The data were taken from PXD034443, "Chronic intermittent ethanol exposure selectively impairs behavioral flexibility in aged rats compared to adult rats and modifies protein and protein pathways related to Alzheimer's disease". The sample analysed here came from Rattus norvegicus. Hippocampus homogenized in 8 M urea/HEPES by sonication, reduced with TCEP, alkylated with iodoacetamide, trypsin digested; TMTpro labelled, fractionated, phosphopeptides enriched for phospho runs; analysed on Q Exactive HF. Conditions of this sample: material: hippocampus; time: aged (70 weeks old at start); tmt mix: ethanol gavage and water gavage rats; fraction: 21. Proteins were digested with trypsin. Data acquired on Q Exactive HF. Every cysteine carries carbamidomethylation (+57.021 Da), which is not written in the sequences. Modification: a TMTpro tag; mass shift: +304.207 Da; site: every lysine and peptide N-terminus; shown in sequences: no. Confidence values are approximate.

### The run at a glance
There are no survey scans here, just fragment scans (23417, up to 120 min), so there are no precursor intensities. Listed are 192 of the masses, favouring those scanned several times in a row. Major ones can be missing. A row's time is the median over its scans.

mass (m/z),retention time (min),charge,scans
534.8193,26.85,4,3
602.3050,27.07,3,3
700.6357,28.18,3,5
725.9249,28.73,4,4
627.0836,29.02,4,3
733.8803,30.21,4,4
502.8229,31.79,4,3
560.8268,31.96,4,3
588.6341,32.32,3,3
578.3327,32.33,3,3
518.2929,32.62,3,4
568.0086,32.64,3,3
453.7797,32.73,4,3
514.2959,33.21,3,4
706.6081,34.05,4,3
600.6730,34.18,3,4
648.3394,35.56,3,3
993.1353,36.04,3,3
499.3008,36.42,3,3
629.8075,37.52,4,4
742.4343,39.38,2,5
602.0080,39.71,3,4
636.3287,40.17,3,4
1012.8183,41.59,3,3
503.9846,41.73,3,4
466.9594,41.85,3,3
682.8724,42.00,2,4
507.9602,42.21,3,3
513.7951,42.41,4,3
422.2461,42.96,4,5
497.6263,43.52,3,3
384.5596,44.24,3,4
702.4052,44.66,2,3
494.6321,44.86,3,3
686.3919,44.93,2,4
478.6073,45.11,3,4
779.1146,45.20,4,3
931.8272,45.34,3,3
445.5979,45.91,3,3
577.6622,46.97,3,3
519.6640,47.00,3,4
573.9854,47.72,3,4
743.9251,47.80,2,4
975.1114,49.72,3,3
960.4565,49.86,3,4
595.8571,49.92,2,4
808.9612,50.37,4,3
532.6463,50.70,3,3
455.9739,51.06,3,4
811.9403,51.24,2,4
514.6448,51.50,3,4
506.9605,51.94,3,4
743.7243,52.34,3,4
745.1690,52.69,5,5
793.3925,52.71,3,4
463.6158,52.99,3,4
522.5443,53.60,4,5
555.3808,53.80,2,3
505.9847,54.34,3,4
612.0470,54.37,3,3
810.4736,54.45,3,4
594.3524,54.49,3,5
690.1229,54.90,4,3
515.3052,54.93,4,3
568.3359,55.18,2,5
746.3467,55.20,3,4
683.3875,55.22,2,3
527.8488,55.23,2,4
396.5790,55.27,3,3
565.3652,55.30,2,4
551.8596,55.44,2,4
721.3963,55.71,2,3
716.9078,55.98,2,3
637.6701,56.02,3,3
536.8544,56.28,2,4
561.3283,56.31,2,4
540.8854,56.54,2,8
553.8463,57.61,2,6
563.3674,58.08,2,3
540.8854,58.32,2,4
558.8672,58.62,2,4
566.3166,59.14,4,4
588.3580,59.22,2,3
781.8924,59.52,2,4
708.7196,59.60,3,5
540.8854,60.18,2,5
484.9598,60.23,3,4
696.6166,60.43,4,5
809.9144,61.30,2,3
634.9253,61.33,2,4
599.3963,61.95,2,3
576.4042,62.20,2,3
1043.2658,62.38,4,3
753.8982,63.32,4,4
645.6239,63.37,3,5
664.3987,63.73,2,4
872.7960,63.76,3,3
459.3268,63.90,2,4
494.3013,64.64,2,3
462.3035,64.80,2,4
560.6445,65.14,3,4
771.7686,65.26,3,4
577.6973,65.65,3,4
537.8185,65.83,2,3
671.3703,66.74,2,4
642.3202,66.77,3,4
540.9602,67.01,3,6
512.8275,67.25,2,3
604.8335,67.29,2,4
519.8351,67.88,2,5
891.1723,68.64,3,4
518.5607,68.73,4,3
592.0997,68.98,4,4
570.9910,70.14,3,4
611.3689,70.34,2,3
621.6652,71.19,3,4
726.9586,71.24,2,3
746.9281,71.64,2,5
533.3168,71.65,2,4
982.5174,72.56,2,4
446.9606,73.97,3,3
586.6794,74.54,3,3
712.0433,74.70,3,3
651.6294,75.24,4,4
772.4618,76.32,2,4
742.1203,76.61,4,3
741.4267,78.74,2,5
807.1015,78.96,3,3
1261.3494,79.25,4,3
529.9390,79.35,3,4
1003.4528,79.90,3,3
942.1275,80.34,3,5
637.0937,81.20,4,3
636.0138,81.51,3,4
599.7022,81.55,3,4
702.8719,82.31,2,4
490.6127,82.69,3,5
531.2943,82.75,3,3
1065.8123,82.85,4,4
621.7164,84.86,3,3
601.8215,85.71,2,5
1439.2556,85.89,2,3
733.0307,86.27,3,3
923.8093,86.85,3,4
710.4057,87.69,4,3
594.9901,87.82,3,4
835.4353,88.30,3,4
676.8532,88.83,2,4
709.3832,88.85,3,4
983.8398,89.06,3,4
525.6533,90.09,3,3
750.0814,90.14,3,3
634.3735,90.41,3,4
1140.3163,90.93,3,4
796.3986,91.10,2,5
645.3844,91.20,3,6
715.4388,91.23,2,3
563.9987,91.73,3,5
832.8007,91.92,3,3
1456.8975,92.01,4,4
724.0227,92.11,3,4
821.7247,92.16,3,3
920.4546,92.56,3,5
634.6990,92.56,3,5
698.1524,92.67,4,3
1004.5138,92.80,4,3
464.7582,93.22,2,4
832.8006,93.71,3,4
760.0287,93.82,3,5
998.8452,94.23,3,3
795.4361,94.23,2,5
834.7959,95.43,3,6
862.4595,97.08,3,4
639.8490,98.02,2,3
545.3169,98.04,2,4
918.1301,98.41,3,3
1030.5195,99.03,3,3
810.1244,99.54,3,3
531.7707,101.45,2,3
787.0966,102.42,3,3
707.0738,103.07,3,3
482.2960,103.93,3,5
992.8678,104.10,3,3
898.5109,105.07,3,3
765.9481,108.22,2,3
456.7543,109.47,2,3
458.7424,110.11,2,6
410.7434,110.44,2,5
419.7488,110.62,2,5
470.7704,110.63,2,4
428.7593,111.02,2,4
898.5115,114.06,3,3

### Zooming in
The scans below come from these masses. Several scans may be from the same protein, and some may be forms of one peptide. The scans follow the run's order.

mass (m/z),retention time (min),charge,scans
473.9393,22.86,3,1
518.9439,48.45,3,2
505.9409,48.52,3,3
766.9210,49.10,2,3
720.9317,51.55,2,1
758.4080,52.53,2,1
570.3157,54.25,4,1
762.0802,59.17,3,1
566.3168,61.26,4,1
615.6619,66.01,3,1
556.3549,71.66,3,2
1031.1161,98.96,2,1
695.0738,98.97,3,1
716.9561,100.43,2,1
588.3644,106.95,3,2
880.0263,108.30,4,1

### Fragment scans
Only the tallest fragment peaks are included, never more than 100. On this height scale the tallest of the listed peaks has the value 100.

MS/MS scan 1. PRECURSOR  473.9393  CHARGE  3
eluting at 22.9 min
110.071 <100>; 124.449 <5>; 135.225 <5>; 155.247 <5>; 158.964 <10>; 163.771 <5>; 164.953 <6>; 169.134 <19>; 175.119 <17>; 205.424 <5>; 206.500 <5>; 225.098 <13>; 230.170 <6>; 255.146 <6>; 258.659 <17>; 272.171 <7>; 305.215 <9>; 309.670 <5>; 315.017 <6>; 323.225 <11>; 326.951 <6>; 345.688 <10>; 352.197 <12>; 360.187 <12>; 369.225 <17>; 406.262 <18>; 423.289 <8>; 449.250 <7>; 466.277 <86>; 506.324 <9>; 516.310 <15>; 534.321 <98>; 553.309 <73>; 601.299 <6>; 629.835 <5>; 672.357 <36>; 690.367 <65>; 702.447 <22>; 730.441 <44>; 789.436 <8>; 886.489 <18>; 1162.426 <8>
Matched peaks:
ion	m/z
y1 +R	175.12
y2 +P	272.17
y3 +P	369.23
y4 +P	466.28
y5 +S	553.31
y6 +H	690.37
y6++	345.69
y7 +V	789.44
y8 +P	886.49
b1 +T	406.26
b2 +Q	534.32
b4 +PV	730.44
y2-NH3	255.15
y3-NH3	352.20
y4-NH3	449.25
y6-H2O	672.36
b2-H2O	516.31
a2	506.32
a4	702.45
internal-HS	225.10
Imm-H	110.07
tag ion	305.22
Call: TQPVHSPPPR (confidence 0.99)
From: Neural cell adhesion molecule 1 (Ncam1, A0A0G2K0M8)

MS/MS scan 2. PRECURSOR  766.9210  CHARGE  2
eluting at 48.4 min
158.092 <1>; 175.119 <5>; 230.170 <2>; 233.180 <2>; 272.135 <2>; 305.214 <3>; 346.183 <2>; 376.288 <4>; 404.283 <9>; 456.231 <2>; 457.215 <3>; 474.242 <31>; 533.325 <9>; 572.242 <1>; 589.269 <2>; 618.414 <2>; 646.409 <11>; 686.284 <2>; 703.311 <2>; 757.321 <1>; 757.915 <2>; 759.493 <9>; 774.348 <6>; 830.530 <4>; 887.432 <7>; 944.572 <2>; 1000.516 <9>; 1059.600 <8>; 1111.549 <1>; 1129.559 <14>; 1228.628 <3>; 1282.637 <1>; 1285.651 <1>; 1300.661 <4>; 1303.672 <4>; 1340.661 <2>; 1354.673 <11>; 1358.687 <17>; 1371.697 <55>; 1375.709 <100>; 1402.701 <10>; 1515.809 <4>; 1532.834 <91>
Matched peaks:
ion	m/z
y1 +R	175.12
y3 +GN	346.18
y4 +Q	474.24
y5 +D	589.27
y6 +N	703.31
y7 +A	774.35
y8 +I	887.43
y9 +I	1000.52
y10 +E	1129.56
b1 +V	404.28
b2 +E	533.33
b3 +I	646.41
b4 +I	759.49
b5 +A	830.53
b6 +N	944.57
b7 +D	1059.60
y1-NH3	158.09
y2-NH3	272.14
y4-H2O	456.23
y4-NH3	457.22
y5-NH3	572.24
y6-NH3	686.28
y7-NH3	757.32
y10-H2O	1111.55
a1	376.29
a3	618.41
precursor-H2O++	757.92
precursor	1532.83
tag ion	305.21
Call: VEIIANDQGNR (confidence 0.99)
From: Heat shock cognate 71 kDa protein (Hspa8, P63018) (or a close relative)

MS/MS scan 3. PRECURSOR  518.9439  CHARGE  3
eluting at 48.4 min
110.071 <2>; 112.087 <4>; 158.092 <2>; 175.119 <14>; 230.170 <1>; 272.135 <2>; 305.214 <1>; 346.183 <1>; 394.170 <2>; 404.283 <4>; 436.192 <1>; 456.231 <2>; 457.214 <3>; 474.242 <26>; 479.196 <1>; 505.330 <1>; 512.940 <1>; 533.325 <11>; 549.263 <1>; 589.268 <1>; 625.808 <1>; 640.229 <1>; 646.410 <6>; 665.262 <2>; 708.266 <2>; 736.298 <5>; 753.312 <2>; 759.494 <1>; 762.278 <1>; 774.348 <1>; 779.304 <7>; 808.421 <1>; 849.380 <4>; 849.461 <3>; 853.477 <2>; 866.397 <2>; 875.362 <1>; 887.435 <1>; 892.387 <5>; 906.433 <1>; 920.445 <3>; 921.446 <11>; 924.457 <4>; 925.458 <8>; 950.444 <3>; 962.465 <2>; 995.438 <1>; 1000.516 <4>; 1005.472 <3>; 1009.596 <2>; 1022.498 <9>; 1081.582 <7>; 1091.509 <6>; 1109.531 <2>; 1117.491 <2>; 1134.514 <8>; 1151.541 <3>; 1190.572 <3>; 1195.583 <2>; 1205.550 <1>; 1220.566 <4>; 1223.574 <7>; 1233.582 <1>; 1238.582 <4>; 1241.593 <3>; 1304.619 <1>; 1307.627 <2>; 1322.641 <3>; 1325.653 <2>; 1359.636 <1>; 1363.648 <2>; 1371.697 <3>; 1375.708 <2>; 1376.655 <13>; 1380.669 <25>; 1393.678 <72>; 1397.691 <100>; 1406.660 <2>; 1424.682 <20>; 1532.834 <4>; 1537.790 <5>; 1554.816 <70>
Relative to scan 2, the neutral mass is about 21.98 Da heavier. Shared peaks include scan 2's b1, b2, b3, b4, y1, y3 and y4. Moved by the same mass: scan 2's b7 to 1081.58, y9 to 1022.50, y10 to 1151.54.
Matched peaks:
ion	m/z
y1 +R	175.12
y3 +GN	346.18
y4 +Q	474.24
y9	1022.50
y10 +E	1151.54
b1 +V	404.28
b2 +E	533.33
b3 +I	646.41
b4 +I	759.49
b7 +AND(+21.98)	1081.58
y1-NH3	158.09
y2-NH3	272.14
y4-H2O	456.23
y4-NH3	457.21
y6-NH3	708.27
y7-NH3	779.30
y8-NH3	892.39
y9-NH3	1005.47
y10-NH3	1134.51
a2	505.33
precursor-H2O+++	512.94
precursor	1554.82
Imm-R-NH3	112.09
tag ion	305.21
Call: VEIIANDQGNR + a sodium ion in place of a proton (+21.982 Da) (site open) (confidence 0.90)
From: Heat shock cognate 71 kDa protein (Hspa8, P63018) (or a close relative)

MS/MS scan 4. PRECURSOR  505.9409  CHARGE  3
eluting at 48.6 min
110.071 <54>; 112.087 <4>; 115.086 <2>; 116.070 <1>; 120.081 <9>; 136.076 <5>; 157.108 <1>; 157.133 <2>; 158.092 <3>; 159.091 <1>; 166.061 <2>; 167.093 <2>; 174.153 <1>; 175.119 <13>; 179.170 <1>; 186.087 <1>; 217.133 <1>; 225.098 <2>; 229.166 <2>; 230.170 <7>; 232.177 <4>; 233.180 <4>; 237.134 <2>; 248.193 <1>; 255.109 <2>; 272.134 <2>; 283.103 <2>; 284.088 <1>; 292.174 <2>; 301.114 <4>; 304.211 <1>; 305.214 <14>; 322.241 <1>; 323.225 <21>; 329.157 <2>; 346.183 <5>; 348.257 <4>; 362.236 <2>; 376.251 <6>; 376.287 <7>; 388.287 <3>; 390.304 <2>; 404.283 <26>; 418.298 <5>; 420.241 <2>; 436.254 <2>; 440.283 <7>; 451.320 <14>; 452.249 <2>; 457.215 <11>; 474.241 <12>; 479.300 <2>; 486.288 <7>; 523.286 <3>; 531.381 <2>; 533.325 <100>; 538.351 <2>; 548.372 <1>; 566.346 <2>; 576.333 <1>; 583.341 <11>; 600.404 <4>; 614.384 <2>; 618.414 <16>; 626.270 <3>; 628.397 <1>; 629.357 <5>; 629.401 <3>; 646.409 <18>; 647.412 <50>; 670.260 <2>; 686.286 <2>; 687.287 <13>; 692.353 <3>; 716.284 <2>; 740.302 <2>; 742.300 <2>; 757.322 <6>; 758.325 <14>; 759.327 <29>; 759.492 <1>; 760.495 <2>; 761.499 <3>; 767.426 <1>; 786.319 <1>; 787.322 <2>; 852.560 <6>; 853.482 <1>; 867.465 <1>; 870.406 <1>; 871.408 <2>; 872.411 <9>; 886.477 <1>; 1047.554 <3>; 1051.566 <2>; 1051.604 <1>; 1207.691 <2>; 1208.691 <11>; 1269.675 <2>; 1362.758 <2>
Matched peaks: no assignments
Call: unidentified

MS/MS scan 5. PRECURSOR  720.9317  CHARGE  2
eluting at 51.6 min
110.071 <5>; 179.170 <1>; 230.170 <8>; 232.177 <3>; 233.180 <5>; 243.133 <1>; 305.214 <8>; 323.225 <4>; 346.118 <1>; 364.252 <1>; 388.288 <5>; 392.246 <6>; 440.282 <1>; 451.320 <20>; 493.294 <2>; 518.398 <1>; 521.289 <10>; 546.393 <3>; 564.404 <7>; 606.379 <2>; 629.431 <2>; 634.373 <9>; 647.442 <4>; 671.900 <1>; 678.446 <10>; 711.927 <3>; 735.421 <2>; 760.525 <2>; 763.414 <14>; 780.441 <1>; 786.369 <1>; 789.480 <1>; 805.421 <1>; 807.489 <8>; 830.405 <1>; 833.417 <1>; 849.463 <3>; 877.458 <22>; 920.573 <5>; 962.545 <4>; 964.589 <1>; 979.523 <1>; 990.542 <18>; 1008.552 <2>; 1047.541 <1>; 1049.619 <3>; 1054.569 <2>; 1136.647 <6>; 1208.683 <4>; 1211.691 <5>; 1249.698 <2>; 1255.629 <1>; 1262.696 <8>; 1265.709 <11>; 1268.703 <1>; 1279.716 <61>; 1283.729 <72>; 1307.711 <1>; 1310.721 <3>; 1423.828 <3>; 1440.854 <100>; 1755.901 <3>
Matched peaks:
ion	m/z
y1 +K	451.32
y2 +I	564.40
y3 +N	678.45
y4 +E	807.49
y5 +I	920.57
y6 +E	1049.62
b1 +S	392.25
b2 +E	521.29
b3 +I	634.37
b4 +E	763.41
b5 +N	877.46
b6 +I	990.54
y2-H2O	546.39
y4-H2O	789.48
a1	364.25
a2	493.29
a3	606.38
a4	735.42
a5	849.46
a6	962.55
precursor-H2O++	711.93
precursor	1440.85
tag ion	305.21
Call: SEIENIK (confidence 0.50); else SELENIK (confidence 0.50)
Mass alone cannot separate the I and L versions.
From: Keratin, type II cytoskeletal 4 (Krt4, Q6IG00) (or a close relative), a common contaminant

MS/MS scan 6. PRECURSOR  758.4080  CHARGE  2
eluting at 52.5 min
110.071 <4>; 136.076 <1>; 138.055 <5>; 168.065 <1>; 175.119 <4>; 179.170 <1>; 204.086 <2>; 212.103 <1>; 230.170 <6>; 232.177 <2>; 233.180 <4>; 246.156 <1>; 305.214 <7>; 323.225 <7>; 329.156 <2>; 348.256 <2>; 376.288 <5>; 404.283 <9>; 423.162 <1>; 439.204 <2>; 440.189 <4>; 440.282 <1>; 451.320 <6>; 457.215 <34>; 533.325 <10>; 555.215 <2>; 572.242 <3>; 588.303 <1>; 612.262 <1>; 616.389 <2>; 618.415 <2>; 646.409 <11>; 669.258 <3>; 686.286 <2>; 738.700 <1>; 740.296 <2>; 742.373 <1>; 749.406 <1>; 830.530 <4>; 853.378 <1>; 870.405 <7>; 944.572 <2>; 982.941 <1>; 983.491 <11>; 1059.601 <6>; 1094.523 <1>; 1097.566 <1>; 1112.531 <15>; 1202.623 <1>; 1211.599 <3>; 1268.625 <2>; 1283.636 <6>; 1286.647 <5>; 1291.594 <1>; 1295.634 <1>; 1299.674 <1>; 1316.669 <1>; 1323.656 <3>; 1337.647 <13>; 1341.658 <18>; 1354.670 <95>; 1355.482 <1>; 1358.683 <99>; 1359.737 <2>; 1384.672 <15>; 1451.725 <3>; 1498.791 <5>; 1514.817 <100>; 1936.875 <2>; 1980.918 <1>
Against scan 2, the neutral mass is about 17.03 Da lighter. The peaks in common include scan 2's b1, b2, b3, b5, b6, b7 and y1. Moved by the same mass: that scan's y3 to 329.16, y4 to 457.22, y5 to 572.24, y6 to 686.29, y8 to 870.41.
Matched peaks:
ion	m/z
y1 +R	175.12
y3 +GN(-17.03)	329.16
y4 +Q	457.22
y5 +D	572.24
y6 +N	686.29
y8 +IA	870.41
y9 +I	983.49
y10 +E	1112.53
b1 +V	404.28
b2 +E	533.33
b3 +I	646.41
b5 +IA	830.53
b6 +N	944.57
b7 +D	1059.60
y4-H2O	439.20
y4-NH3	440.19
y5-NH3	555.22
y6-NH3	669.26
y7-NH3	740.30
y8-NH3	853.38
y10-H2O	1094.52
a1	376.29
a3	618.42
precursor-H2O++	749.41
tag ion	305.21
Call: VEIIANDQGN(-17.03)R (confidence 0.60); else VEIIANDQ(-17.03)GNR (confidence 0.15)
Localization is not certain.
From: Heat shock cognate 71 kDa protein (Hspa8, P63018) (or a close relative), if the peptide is right

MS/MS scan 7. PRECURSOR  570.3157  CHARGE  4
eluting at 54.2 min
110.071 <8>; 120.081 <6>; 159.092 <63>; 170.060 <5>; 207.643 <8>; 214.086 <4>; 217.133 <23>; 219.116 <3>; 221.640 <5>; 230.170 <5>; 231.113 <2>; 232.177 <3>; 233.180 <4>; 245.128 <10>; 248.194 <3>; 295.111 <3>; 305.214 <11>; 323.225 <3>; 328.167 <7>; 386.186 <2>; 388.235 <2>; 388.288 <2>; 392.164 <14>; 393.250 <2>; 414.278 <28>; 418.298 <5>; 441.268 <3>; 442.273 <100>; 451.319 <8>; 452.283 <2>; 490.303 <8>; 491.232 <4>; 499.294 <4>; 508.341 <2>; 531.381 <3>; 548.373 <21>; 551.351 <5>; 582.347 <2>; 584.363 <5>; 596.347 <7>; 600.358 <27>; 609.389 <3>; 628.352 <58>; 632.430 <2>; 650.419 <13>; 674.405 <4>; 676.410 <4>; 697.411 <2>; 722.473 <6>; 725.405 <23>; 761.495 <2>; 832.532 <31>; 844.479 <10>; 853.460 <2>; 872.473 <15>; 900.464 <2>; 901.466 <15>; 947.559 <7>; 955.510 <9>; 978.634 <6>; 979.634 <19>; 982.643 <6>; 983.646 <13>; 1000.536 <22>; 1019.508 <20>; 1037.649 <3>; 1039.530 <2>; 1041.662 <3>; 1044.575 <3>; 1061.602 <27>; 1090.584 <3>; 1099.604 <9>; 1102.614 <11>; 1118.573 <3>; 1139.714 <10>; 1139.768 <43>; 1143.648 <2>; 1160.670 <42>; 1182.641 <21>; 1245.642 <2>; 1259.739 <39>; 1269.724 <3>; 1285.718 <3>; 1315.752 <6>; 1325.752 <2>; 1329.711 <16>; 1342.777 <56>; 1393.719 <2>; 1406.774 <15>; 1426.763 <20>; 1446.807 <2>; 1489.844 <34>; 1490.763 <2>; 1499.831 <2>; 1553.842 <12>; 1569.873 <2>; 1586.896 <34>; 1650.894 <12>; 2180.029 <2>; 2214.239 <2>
Matched peaks:
ion	m/z
y1 +K	451.32
y2 +P	548.37
y4 +GR	761.50
y5 +A	832.53
y6 +D	947.56
y7 +N	1061.60
y8 +V	1160.67
y9 +V	1259.74
y10 +M(+15.99)	1406.77
y11 +F	1553.84
y12 +P	1650.89
b1 +H	442.27
b1++	221.64
b2 +W	628.35
b3 +P	725.41
b4 +F	872.47
b5 +M(+15.99)	1019.51
b6 +V	1118.57
y7-NH3	1044.58
y8-NH3	1143.65
y10-CH4SO	1342.78
y11-CH4SO	1489.84
y12-CH4SO	1586.90
b5-CH4SO	955.51
a1	414.28
a2	600.36
a3	697.41
a4	844.48
a6	1090.58
internal-PF-CO	217.13
internal-PF	245.13
internal-FM(+15.99)	295.11
internal-PFM(+15.99)	392.16
internal-PFM(+15.99)V	491.23
Imm-H	110.07
Imm-F	120.08
Imm-W	159.09
tag ion	305.21
Call: HWPFM(+15.99)VVNDAGRPK (confidence 0.99)
From: Heat shock cognate 71 kDa protein (Hspa8, P63018)

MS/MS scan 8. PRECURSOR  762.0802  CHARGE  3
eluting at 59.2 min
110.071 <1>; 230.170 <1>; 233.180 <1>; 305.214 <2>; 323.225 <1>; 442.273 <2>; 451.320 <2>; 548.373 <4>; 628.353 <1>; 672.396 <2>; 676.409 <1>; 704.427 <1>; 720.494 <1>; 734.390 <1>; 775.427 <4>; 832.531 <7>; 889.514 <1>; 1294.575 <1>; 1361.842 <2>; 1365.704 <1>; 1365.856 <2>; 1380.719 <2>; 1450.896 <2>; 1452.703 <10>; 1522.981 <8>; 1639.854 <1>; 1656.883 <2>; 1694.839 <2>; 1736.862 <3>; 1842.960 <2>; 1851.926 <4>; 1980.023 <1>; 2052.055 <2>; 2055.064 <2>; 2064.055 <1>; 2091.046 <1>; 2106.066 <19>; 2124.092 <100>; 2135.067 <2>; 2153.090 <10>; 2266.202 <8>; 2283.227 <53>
Matched peaks:
ion	m/z
y1 +K	451.32
y2 +P	548.37
y5 +AGR	832.53
y12	1656.88
y13 +W	1842.96
b1 +H	442.27
b2 +W	628.35
b9	1452.70
b12 +AGR	1736.86
y12-NH3	1639.85
Imm-H	110.07
tag ion	305.21
Call: HWPFMVVNDAGRPK + a sodium ion in place of a proton (+21.982 Da) (site open) (confidence 0.40)
From: Heat shock cognate 71 kDa protein (Hspa8, P63018), if the peptide is right

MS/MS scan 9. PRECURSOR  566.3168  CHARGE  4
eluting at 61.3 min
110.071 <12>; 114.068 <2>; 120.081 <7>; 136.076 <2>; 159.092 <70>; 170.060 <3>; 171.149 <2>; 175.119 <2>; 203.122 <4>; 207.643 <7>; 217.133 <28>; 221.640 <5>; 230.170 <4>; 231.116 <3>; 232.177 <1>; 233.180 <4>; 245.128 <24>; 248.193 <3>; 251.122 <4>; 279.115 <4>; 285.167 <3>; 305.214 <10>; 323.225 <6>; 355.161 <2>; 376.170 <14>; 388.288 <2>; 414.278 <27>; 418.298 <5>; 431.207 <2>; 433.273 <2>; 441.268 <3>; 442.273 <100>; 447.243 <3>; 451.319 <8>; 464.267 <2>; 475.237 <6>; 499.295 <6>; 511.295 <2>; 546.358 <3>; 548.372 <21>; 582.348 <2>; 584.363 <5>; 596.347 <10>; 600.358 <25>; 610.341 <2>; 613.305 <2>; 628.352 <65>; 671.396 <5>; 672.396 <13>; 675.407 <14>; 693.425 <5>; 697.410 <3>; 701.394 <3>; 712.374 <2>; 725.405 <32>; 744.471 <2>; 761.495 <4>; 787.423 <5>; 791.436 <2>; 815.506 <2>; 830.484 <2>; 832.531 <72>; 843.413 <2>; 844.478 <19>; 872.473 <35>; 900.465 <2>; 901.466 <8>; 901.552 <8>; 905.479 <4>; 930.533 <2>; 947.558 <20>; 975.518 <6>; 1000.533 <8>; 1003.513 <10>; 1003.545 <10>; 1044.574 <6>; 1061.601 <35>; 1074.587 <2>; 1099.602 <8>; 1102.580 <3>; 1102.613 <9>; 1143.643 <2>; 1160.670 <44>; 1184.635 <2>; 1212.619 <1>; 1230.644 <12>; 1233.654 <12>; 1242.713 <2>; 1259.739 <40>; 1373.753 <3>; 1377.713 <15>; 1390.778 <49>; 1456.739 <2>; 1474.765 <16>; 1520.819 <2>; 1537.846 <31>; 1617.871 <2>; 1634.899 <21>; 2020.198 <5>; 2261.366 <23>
Compared with scan 7, this peptide measures about 16.00 Da lighter. The peaks in common include scan 7's y1, y2, y4, y5, y6, y7, y8 and y9. Moved by the same mass: scan 7's b5 to 1003.51, b6 to 1102.58, y10 to 1390.78, y11 to 1537.85, y12 to 1634.90.
Matched peaks:
ion	m/z
y1 +K	451.32
y2 +P	548.37
y4 +GR	761.50
y5 +A	832.53
y6 +D	947.56
y7 +N	1061.60
y8 +V	1160.67
y9 +V	1259.74
y10 +M	1390.78
y10+++	464.27
y11 +F	1537.85
y12 +P	1634.90
b1 +H	442.27
b1++	221.64
b2 +W	628.35
b3 +P	725.41
b4 +F	872.47
b5 +M	1003.51
b6 +V	1102.58
y4-NH3	744.47
y5-NH3	815.51
y6-NH3	930.53
y7-NH3	1044.57
y8-NH3	1143.64
y9-NH3	1242.71
y10-NH3	1373.75
y11-NH3	1520.82
y12-NH3	1617.87
b2-H2O	610.34
a1	414.28
a2	600.36
a3	697.41
a4	844.48
a5	975.52
a6	1074.59
internal-MV-CO	203.12
internal-PF-CO	217.13
internal-MV	231.12
internal-PF	245.13
internal-FM-CO	251.12
internal-FM	279.12
internal-AGR	285.17
internal-PFM	376.17
internal-WPF	431.21
internal-PFMV	475.24
Imm-H	110.07
Imm-F	120.08
Imm-W	159.09
tag ion	305.21
Call: HWPFMVVNDAGRPK (confidence 0.99)
From: Heat shock cognate 71 kDa protein (Hspa8, P63018)

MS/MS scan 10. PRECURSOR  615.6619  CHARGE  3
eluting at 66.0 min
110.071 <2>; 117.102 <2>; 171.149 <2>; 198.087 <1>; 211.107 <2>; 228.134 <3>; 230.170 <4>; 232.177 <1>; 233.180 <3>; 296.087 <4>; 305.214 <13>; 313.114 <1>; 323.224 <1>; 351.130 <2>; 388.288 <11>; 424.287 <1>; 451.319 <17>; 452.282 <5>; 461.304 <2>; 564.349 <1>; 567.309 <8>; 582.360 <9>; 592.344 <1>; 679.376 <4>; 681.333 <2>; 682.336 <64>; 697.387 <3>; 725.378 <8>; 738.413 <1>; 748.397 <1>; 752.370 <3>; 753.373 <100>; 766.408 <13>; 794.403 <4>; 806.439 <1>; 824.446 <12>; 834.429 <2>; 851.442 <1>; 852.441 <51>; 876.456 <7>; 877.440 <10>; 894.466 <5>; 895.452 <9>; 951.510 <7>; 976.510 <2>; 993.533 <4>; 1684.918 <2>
Matched peaks:
ion	m/z
y1 +K	451.32
y2 +M	582.36
y3 +D	697.39
y4 +S(-18.01)	766.41
y5 +Q	894.47
y6 +V	993.53
b1 +F	452.28
b2 +D	567.31
b3 +D	682.34
b4 +A	753.37
b5 +V	852.44
b6 +V	951.51
y2-H2O	564.35
y3-H2O	679.38
y4-H2O	748.40
y5-H2O	876.46
y5-NH3	877.44
y6-NH3	976.51
b5-H2O	834.43
a1	424.29
a4	725.38
a5	824.45
internal-QS(-18.01)	198.09
internal-VQ	228.13
internal-QS(-18.01)D	313.11
tag ion	305.21
Call: FDDAVVQS(-18.01)DMK (confidence 0.70); else FDDAVVQSD(-18.01)MK (confidence 0.20)
Localization is not certain.
From: Heat shock cognate 71 kDa protein (Hspa8, P63018)

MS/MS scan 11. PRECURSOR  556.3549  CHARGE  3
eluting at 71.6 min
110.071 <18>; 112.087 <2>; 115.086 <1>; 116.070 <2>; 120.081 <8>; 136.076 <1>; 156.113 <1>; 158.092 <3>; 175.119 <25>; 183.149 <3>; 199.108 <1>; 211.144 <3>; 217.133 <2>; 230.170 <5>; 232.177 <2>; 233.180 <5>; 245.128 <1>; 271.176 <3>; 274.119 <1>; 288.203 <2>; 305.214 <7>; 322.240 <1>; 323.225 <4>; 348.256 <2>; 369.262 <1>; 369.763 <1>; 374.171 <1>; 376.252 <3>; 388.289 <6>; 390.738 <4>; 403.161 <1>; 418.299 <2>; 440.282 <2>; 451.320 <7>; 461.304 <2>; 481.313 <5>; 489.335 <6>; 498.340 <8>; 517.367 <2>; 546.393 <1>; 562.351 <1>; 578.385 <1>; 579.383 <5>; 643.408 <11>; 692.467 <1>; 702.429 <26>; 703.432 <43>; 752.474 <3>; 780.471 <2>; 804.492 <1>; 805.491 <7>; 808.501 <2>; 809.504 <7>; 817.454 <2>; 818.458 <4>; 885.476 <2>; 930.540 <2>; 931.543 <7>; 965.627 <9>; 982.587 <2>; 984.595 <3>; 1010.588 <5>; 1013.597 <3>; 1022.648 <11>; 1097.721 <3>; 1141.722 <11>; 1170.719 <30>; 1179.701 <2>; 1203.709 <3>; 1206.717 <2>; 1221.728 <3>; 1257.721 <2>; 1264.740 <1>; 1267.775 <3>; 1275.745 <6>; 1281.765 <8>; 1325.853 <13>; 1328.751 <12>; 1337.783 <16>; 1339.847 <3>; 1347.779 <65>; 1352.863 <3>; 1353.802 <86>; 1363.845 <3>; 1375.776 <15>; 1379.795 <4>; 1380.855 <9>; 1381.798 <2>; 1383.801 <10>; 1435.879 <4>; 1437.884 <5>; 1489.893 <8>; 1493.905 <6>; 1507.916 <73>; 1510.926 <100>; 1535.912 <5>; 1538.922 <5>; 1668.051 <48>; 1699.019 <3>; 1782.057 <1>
Matched peaks:
ion	m/z
y1 +R	175.12
y2 +L	288.20
y4 +PL	498.34
y6 +GF	702.43
y7 +D	817.45
y8 +L	930.54
b1++ +K	369.26
b3 +LD	965.63
b4 +G	1022.65
y1-NH3	158.09
y2-NH3	271.18
y4-NH3	481.31
Imm-R-NH3	112.09
Imm-F	120.08
tag ion	305.21
Call: KLDGFPLLR (confidence 0.90)
From: Small nuclear ribonucleoprotein polypeptide A' (Snrpa1, A0A8I6AMZ5)

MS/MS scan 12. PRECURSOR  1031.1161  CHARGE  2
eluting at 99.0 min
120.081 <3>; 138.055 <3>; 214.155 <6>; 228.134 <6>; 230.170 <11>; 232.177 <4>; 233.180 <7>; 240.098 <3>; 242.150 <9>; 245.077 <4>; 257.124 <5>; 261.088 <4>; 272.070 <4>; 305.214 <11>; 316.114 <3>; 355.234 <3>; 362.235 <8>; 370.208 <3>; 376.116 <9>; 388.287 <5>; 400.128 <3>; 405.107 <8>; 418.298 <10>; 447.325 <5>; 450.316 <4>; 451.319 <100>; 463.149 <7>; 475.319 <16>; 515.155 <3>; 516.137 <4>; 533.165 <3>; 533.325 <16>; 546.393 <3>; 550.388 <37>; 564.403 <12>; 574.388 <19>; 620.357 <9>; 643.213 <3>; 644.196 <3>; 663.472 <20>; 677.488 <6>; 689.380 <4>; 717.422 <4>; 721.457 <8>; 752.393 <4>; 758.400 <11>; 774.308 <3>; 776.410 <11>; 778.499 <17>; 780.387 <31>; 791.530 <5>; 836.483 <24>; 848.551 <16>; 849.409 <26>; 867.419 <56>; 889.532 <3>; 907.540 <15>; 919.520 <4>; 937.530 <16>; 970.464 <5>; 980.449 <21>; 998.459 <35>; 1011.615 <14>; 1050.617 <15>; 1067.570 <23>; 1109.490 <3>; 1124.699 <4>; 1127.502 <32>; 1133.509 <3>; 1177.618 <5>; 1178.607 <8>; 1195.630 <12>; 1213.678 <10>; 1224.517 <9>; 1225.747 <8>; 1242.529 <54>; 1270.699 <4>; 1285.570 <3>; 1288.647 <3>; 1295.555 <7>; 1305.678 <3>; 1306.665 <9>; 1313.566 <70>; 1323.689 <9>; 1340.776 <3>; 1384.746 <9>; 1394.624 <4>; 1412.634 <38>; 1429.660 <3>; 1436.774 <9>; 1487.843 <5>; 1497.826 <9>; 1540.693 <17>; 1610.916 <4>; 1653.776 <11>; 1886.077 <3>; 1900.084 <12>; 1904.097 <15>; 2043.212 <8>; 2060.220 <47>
Matched peaks:
ion	m/z
y1 +K	451.32
y2 +L	564.40
y3 +L	677.49
y4 +N	791.53
y5 +G	848.55
y6 +Y	1011.62
y7 +L	1124.70
y8 +T	1225.75
y9 +D	1340.78
y10 +F	1487.84
b1 +G	362.24
b2 +L	475.32
b3 +V	574.39
b4 +F	721.46
b5 +D	836.48
b6 +T	937.53
b7 +L	1050.62
b8 +Y	1213.68
b9 +G	1270.70
b10 +N	1384.75
b11 +L	1497.83
b12 +L	1610.92
b6-H2O	919.52
a2	447.33
a3	546.39
Imm-F	120.08
tag ion	305.21
Call: GLVFDTLYGNLLK (confidence 0.99)
From: Cytosolic purine 5'-nucleotidase (Nt5c2, D3ZMY7)
Likely co-fragmented peptide: LDSCSMEDAVQILQQCEDLVK (3+, m/z 1030.52): b2 533.33, y2 550.39, b3 620.36, y3 663.47, y4 778.50, b4 780.39, b5 867.42, y5 907.54, b6 998.46, y6 1067.57, b7 1127.50, y7 1195.63, b8 1242.53, b9 1313.57, y8 1323.69, b10 1412.63, y9 1436.77, b11 1540.69, b12 1653.78

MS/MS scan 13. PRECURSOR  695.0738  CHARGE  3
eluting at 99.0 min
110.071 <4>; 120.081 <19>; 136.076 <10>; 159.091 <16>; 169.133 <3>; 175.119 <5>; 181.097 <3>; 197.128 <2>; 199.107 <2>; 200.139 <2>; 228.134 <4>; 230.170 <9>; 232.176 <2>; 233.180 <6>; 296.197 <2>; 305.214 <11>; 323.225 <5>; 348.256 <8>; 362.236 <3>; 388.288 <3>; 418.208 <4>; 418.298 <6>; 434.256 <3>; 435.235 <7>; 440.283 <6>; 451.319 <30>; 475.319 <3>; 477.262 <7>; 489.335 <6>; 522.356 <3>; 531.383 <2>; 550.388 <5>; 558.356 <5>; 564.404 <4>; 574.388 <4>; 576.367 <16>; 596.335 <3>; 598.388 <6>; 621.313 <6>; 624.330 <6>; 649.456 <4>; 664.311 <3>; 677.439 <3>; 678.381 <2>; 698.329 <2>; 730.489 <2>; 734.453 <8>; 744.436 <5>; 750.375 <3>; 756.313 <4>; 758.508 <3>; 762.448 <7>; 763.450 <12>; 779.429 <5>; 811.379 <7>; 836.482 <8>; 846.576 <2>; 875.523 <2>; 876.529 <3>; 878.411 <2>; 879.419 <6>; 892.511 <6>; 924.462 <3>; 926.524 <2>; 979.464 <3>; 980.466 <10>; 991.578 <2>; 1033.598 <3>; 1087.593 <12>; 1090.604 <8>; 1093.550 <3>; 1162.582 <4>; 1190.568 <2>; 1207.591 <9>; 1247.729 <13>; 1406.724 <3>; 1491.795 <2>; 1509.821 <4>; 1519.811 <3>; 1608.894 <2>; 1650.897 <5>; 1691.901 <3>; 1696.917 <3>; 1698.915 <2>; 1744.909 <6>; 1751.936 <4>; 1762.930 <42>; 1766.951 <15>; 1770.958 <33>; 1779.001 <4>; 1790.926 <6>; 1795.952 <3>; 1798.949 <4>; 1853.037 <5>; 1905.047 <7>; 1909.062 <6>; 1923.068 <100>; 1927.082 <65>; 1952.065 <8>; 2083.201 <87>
Matched peaks: no assignments
Call: none found

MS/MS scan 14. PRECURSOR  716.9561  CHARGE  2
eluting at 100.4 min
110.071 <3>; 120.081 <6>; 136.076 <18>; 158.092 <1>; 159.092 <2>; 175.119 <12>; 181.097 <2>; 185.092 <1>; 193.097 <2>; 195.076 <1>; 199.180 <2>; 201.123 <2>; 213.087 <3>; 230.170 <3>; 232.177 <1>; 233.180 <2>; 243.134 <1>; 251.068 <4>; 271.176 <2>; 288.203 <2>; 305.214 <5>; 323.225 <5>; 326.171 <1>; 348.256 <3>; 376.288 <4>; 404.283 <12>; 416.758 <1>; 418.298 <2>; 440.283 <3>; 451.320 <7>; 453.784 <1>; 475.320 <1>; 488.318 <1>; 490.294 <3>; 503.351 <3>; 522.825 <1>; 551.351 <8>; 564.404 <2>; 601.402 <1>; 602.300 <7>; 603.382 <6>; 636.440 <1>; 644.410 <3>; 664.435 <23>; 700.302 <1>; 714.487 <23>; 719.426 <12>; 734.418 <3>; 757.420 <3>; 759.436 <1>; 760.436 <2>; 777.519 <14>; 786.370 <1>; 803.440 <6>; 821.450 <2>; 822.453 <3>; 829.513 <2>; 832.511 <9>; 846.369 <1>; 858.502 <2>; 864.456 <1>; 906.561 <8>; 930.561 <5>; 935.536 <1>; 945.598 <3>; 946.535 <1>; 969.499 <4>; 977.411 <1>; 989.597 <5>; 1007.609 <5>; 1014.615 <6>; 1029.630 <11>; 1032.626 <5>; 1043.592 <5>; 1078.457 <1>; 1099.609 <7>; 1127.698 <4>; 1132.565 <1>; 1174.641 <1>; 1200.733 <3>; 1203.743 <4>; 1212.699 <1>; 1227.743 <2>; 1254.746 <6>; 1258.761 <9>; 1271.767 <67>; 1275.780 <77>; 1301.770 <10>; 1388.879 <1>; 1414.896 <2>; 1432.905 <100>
Matched peaks:
ion	m/z
y1 +R	175.12
y2 +I	288.20
y4 +SL	488.32
y5 +I	601.40
y6 +L	714.49
y7 +D	829.51
y8 +T	930.56
y9 +V	1029.63
b1 +V	404.28
b2 +V	503.35
b4 +TD	719.43
b5 +L	832.51
b6 +I	945.60
b7 +S	1032.63
y1-NH3	158.09
y2-NH3	271.18
b7-H2O	1014.62
b8-H2O	1127.70
a1	376.29
precursor	1432.91
tag ion	305.21
Call: VVTDLISLIR (confidence 0.99)
From: Coilin (Coil, A0ABK0LLE4)

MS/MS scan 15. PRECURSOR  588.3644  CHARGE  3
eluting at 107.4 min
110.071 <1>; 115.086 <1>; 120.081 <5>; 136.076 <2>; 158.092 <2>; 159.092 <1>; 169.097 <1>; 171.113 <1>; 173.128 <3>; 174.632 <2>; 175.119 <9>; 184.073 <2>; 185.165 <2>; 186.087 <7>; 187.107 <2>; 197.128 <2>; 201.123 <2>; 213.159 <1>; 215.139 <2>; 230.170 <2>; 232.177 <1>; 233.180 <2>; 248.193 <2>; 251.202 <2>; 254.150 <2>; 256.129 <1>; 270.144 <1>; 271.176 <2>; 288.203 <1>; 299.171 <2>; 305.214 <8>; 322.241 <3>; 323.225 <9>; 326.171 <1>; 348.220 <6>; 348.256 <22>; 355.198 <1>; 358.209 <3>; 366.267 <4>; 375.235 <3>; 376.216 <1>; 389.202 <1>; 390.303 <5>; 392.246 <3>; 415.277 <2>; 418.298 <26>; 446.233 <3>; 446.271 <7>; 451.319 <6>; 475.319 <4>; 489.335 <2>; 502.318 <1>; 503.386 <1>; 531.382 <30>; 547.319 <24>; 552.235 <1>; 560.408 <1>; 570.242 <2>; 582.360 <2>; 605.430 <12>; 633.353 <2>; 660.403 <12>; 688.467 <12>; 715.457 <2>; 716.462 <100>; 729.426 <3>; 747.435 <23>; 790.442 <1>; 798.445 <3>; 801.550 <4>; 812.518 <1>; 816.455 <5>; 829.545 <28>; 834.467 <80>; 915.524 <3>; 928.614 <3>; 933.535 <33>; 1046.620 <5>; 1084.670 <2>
Matched peaks: no assignments
Call: none found

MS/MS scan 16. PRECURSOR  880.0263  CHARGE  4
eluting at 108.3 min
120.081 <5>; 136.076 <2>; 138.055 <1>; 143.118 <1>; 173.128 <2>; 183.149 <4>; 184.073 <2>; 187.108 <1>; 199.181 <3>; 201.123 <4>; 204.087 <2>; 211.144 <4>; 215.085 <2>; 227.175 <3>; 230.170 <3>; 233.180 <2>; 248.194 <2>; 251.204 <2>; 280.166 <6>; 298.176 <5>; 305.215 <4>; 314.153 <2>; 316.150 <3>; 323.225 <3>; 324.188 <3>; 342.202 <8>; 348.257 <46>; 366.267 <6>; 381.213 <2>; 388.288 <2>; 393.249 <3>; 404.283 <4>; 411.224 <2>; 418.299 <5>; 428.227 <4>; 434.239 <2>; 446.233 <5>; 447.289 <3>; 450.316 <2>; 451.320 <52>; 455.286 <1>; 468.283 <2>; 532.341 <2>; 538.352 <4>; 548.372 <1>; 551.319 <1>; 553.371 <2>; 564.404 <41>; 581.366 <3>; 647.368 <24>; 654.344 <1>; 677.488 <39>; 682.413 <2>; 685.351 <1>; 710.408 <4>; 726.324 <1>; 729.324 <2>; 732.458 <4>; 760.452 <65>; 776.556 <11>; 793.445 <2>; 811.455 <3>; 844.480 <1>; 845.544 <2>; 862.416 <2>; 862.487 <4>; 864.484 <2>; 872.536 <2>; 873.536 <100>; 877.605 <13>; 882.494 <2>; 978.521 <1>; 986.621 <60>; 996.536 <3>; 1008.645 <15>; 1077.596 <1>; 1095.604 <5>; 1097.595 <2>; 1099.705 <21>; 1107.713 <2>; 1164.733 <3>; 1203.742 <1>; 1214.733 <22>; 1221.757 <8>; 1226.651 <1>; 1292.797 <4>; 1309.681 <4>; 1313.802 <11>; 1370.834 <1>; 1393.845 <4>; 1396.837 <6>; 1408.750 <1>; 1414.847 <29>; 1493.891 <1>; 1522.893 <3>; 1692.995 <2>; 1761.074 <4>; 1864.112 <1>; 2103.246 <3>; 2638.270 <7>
Matched peaks:
ion	m/z
y1 +K	451.32
y2 +I	564.40
y3 +L	677.49
y4 +V	776.56
y5 +T	877.61
y6 +M	1008.65
y7 +V	1107.71
y8 +G	1164.73
y9 +G	1221.76
y10 +A	1292.80
y11 +T	1393.85
y12 +E	1522.89
y14 +GI	1693.00
y18	2103.25
b1 +V	404.28
b2 +Q	532.34
b3 +D	647.37
b4 +L	760.45
b5 +L	873.54
b6 +L	986.62
b7 +L	1099.71
b8 +D	1214.73
b9 +V	1313.80
b10 +T	1414.85
y9-H2O	1203.74
b10-H2O	1396.84
b11-H2O	1493.89
b15-H2O	1864.11
a4	732.46
a5	845.54
internal-VT-CO	173.13
internal-PL-CO	183.15
internal-LL-CO	199.18
internal-VT	201.12
internal-PL	211.14
internal-LL	227.18
internal-VTP-H2O	280.17
internal-VTP	298.18
internal-DVT	316.15
internal-DLL	342.20
internal-DLLL	455.29
internal-PLSLG	468.28
internal-PLSLGI	581.37
tag ion	305.22
Call: VQDLLLLDVTPLSLGIETAGGVMTVLIK (confidence 0.99)
From: Heat shock cognate 71 kDa protein (Hspa8, P63018)

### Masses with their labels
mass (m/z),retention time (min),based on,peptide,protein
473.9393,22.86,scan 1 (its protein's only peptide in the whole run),TQPVHSPPPR,Ncam1 (rests on one peptide)
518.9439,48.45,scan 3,"VEIIANDQGNR and a sodium ion in place of a proton (+21.982 Da), position not fixed by the fragments",Hspa8 (or a close relative)
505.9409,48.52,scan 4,unknown,-
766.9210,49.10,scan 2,VEIIANDQGNR,Hspa8 (or a close relative)
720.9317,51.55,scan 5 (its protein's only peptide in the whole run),SEIENIK (I or L uncertain),"Krt4 (or a close relative), a contaminant (rests on one peptide)"
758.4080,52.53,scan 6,VEIIANDQGN(-17.03)R (uncertain),"Hspa8 (or a close relative), if the peptide is right"
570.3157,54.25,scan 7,HWPFM(+15.99)VVNDAGRPK,Hspa8
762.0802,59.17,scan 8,HWPFMVVNDAGRPK + a sodium ion in place of a proton (+21.982 Da) (site open) (only a guess),"Hspa8, if the peptide is right"
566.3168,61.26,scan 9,HWPFMVVNDAGRPK,Hspa8
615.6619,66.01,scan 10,FDDAVVQS(-18.01)DMK (site uncertain),Hspa8
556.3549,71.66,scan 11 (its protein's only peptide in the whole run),KLDGFPLLR,Snrpa1 (rests on one peptide)
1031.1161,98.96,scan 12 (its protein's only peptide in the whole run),GLVFDTLYGNLLK,Nt5c2 (rests on one peptide)
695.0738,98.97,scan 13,unknown,-
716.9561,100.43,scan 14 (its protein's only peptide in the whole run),VVTDLISLIR,Coil (rests on one peptide)
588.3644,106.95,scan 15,unknown,-
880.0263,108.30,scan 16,VQDLLLLDVTPLSLGIETAGGVMTVLIK,Hspa8

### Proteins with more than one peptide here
- Scans 2, 3, 7, 9, 10 and 16: 4 peptides of Heat shock cognate 71 kDa protein (Hspa8, P63018). These scans cover residues 26-36, 78-102 and 388-415 of its 646 residues. 1 of the peptides could also come from a close relative. Scans 6 and 8 may belong here too.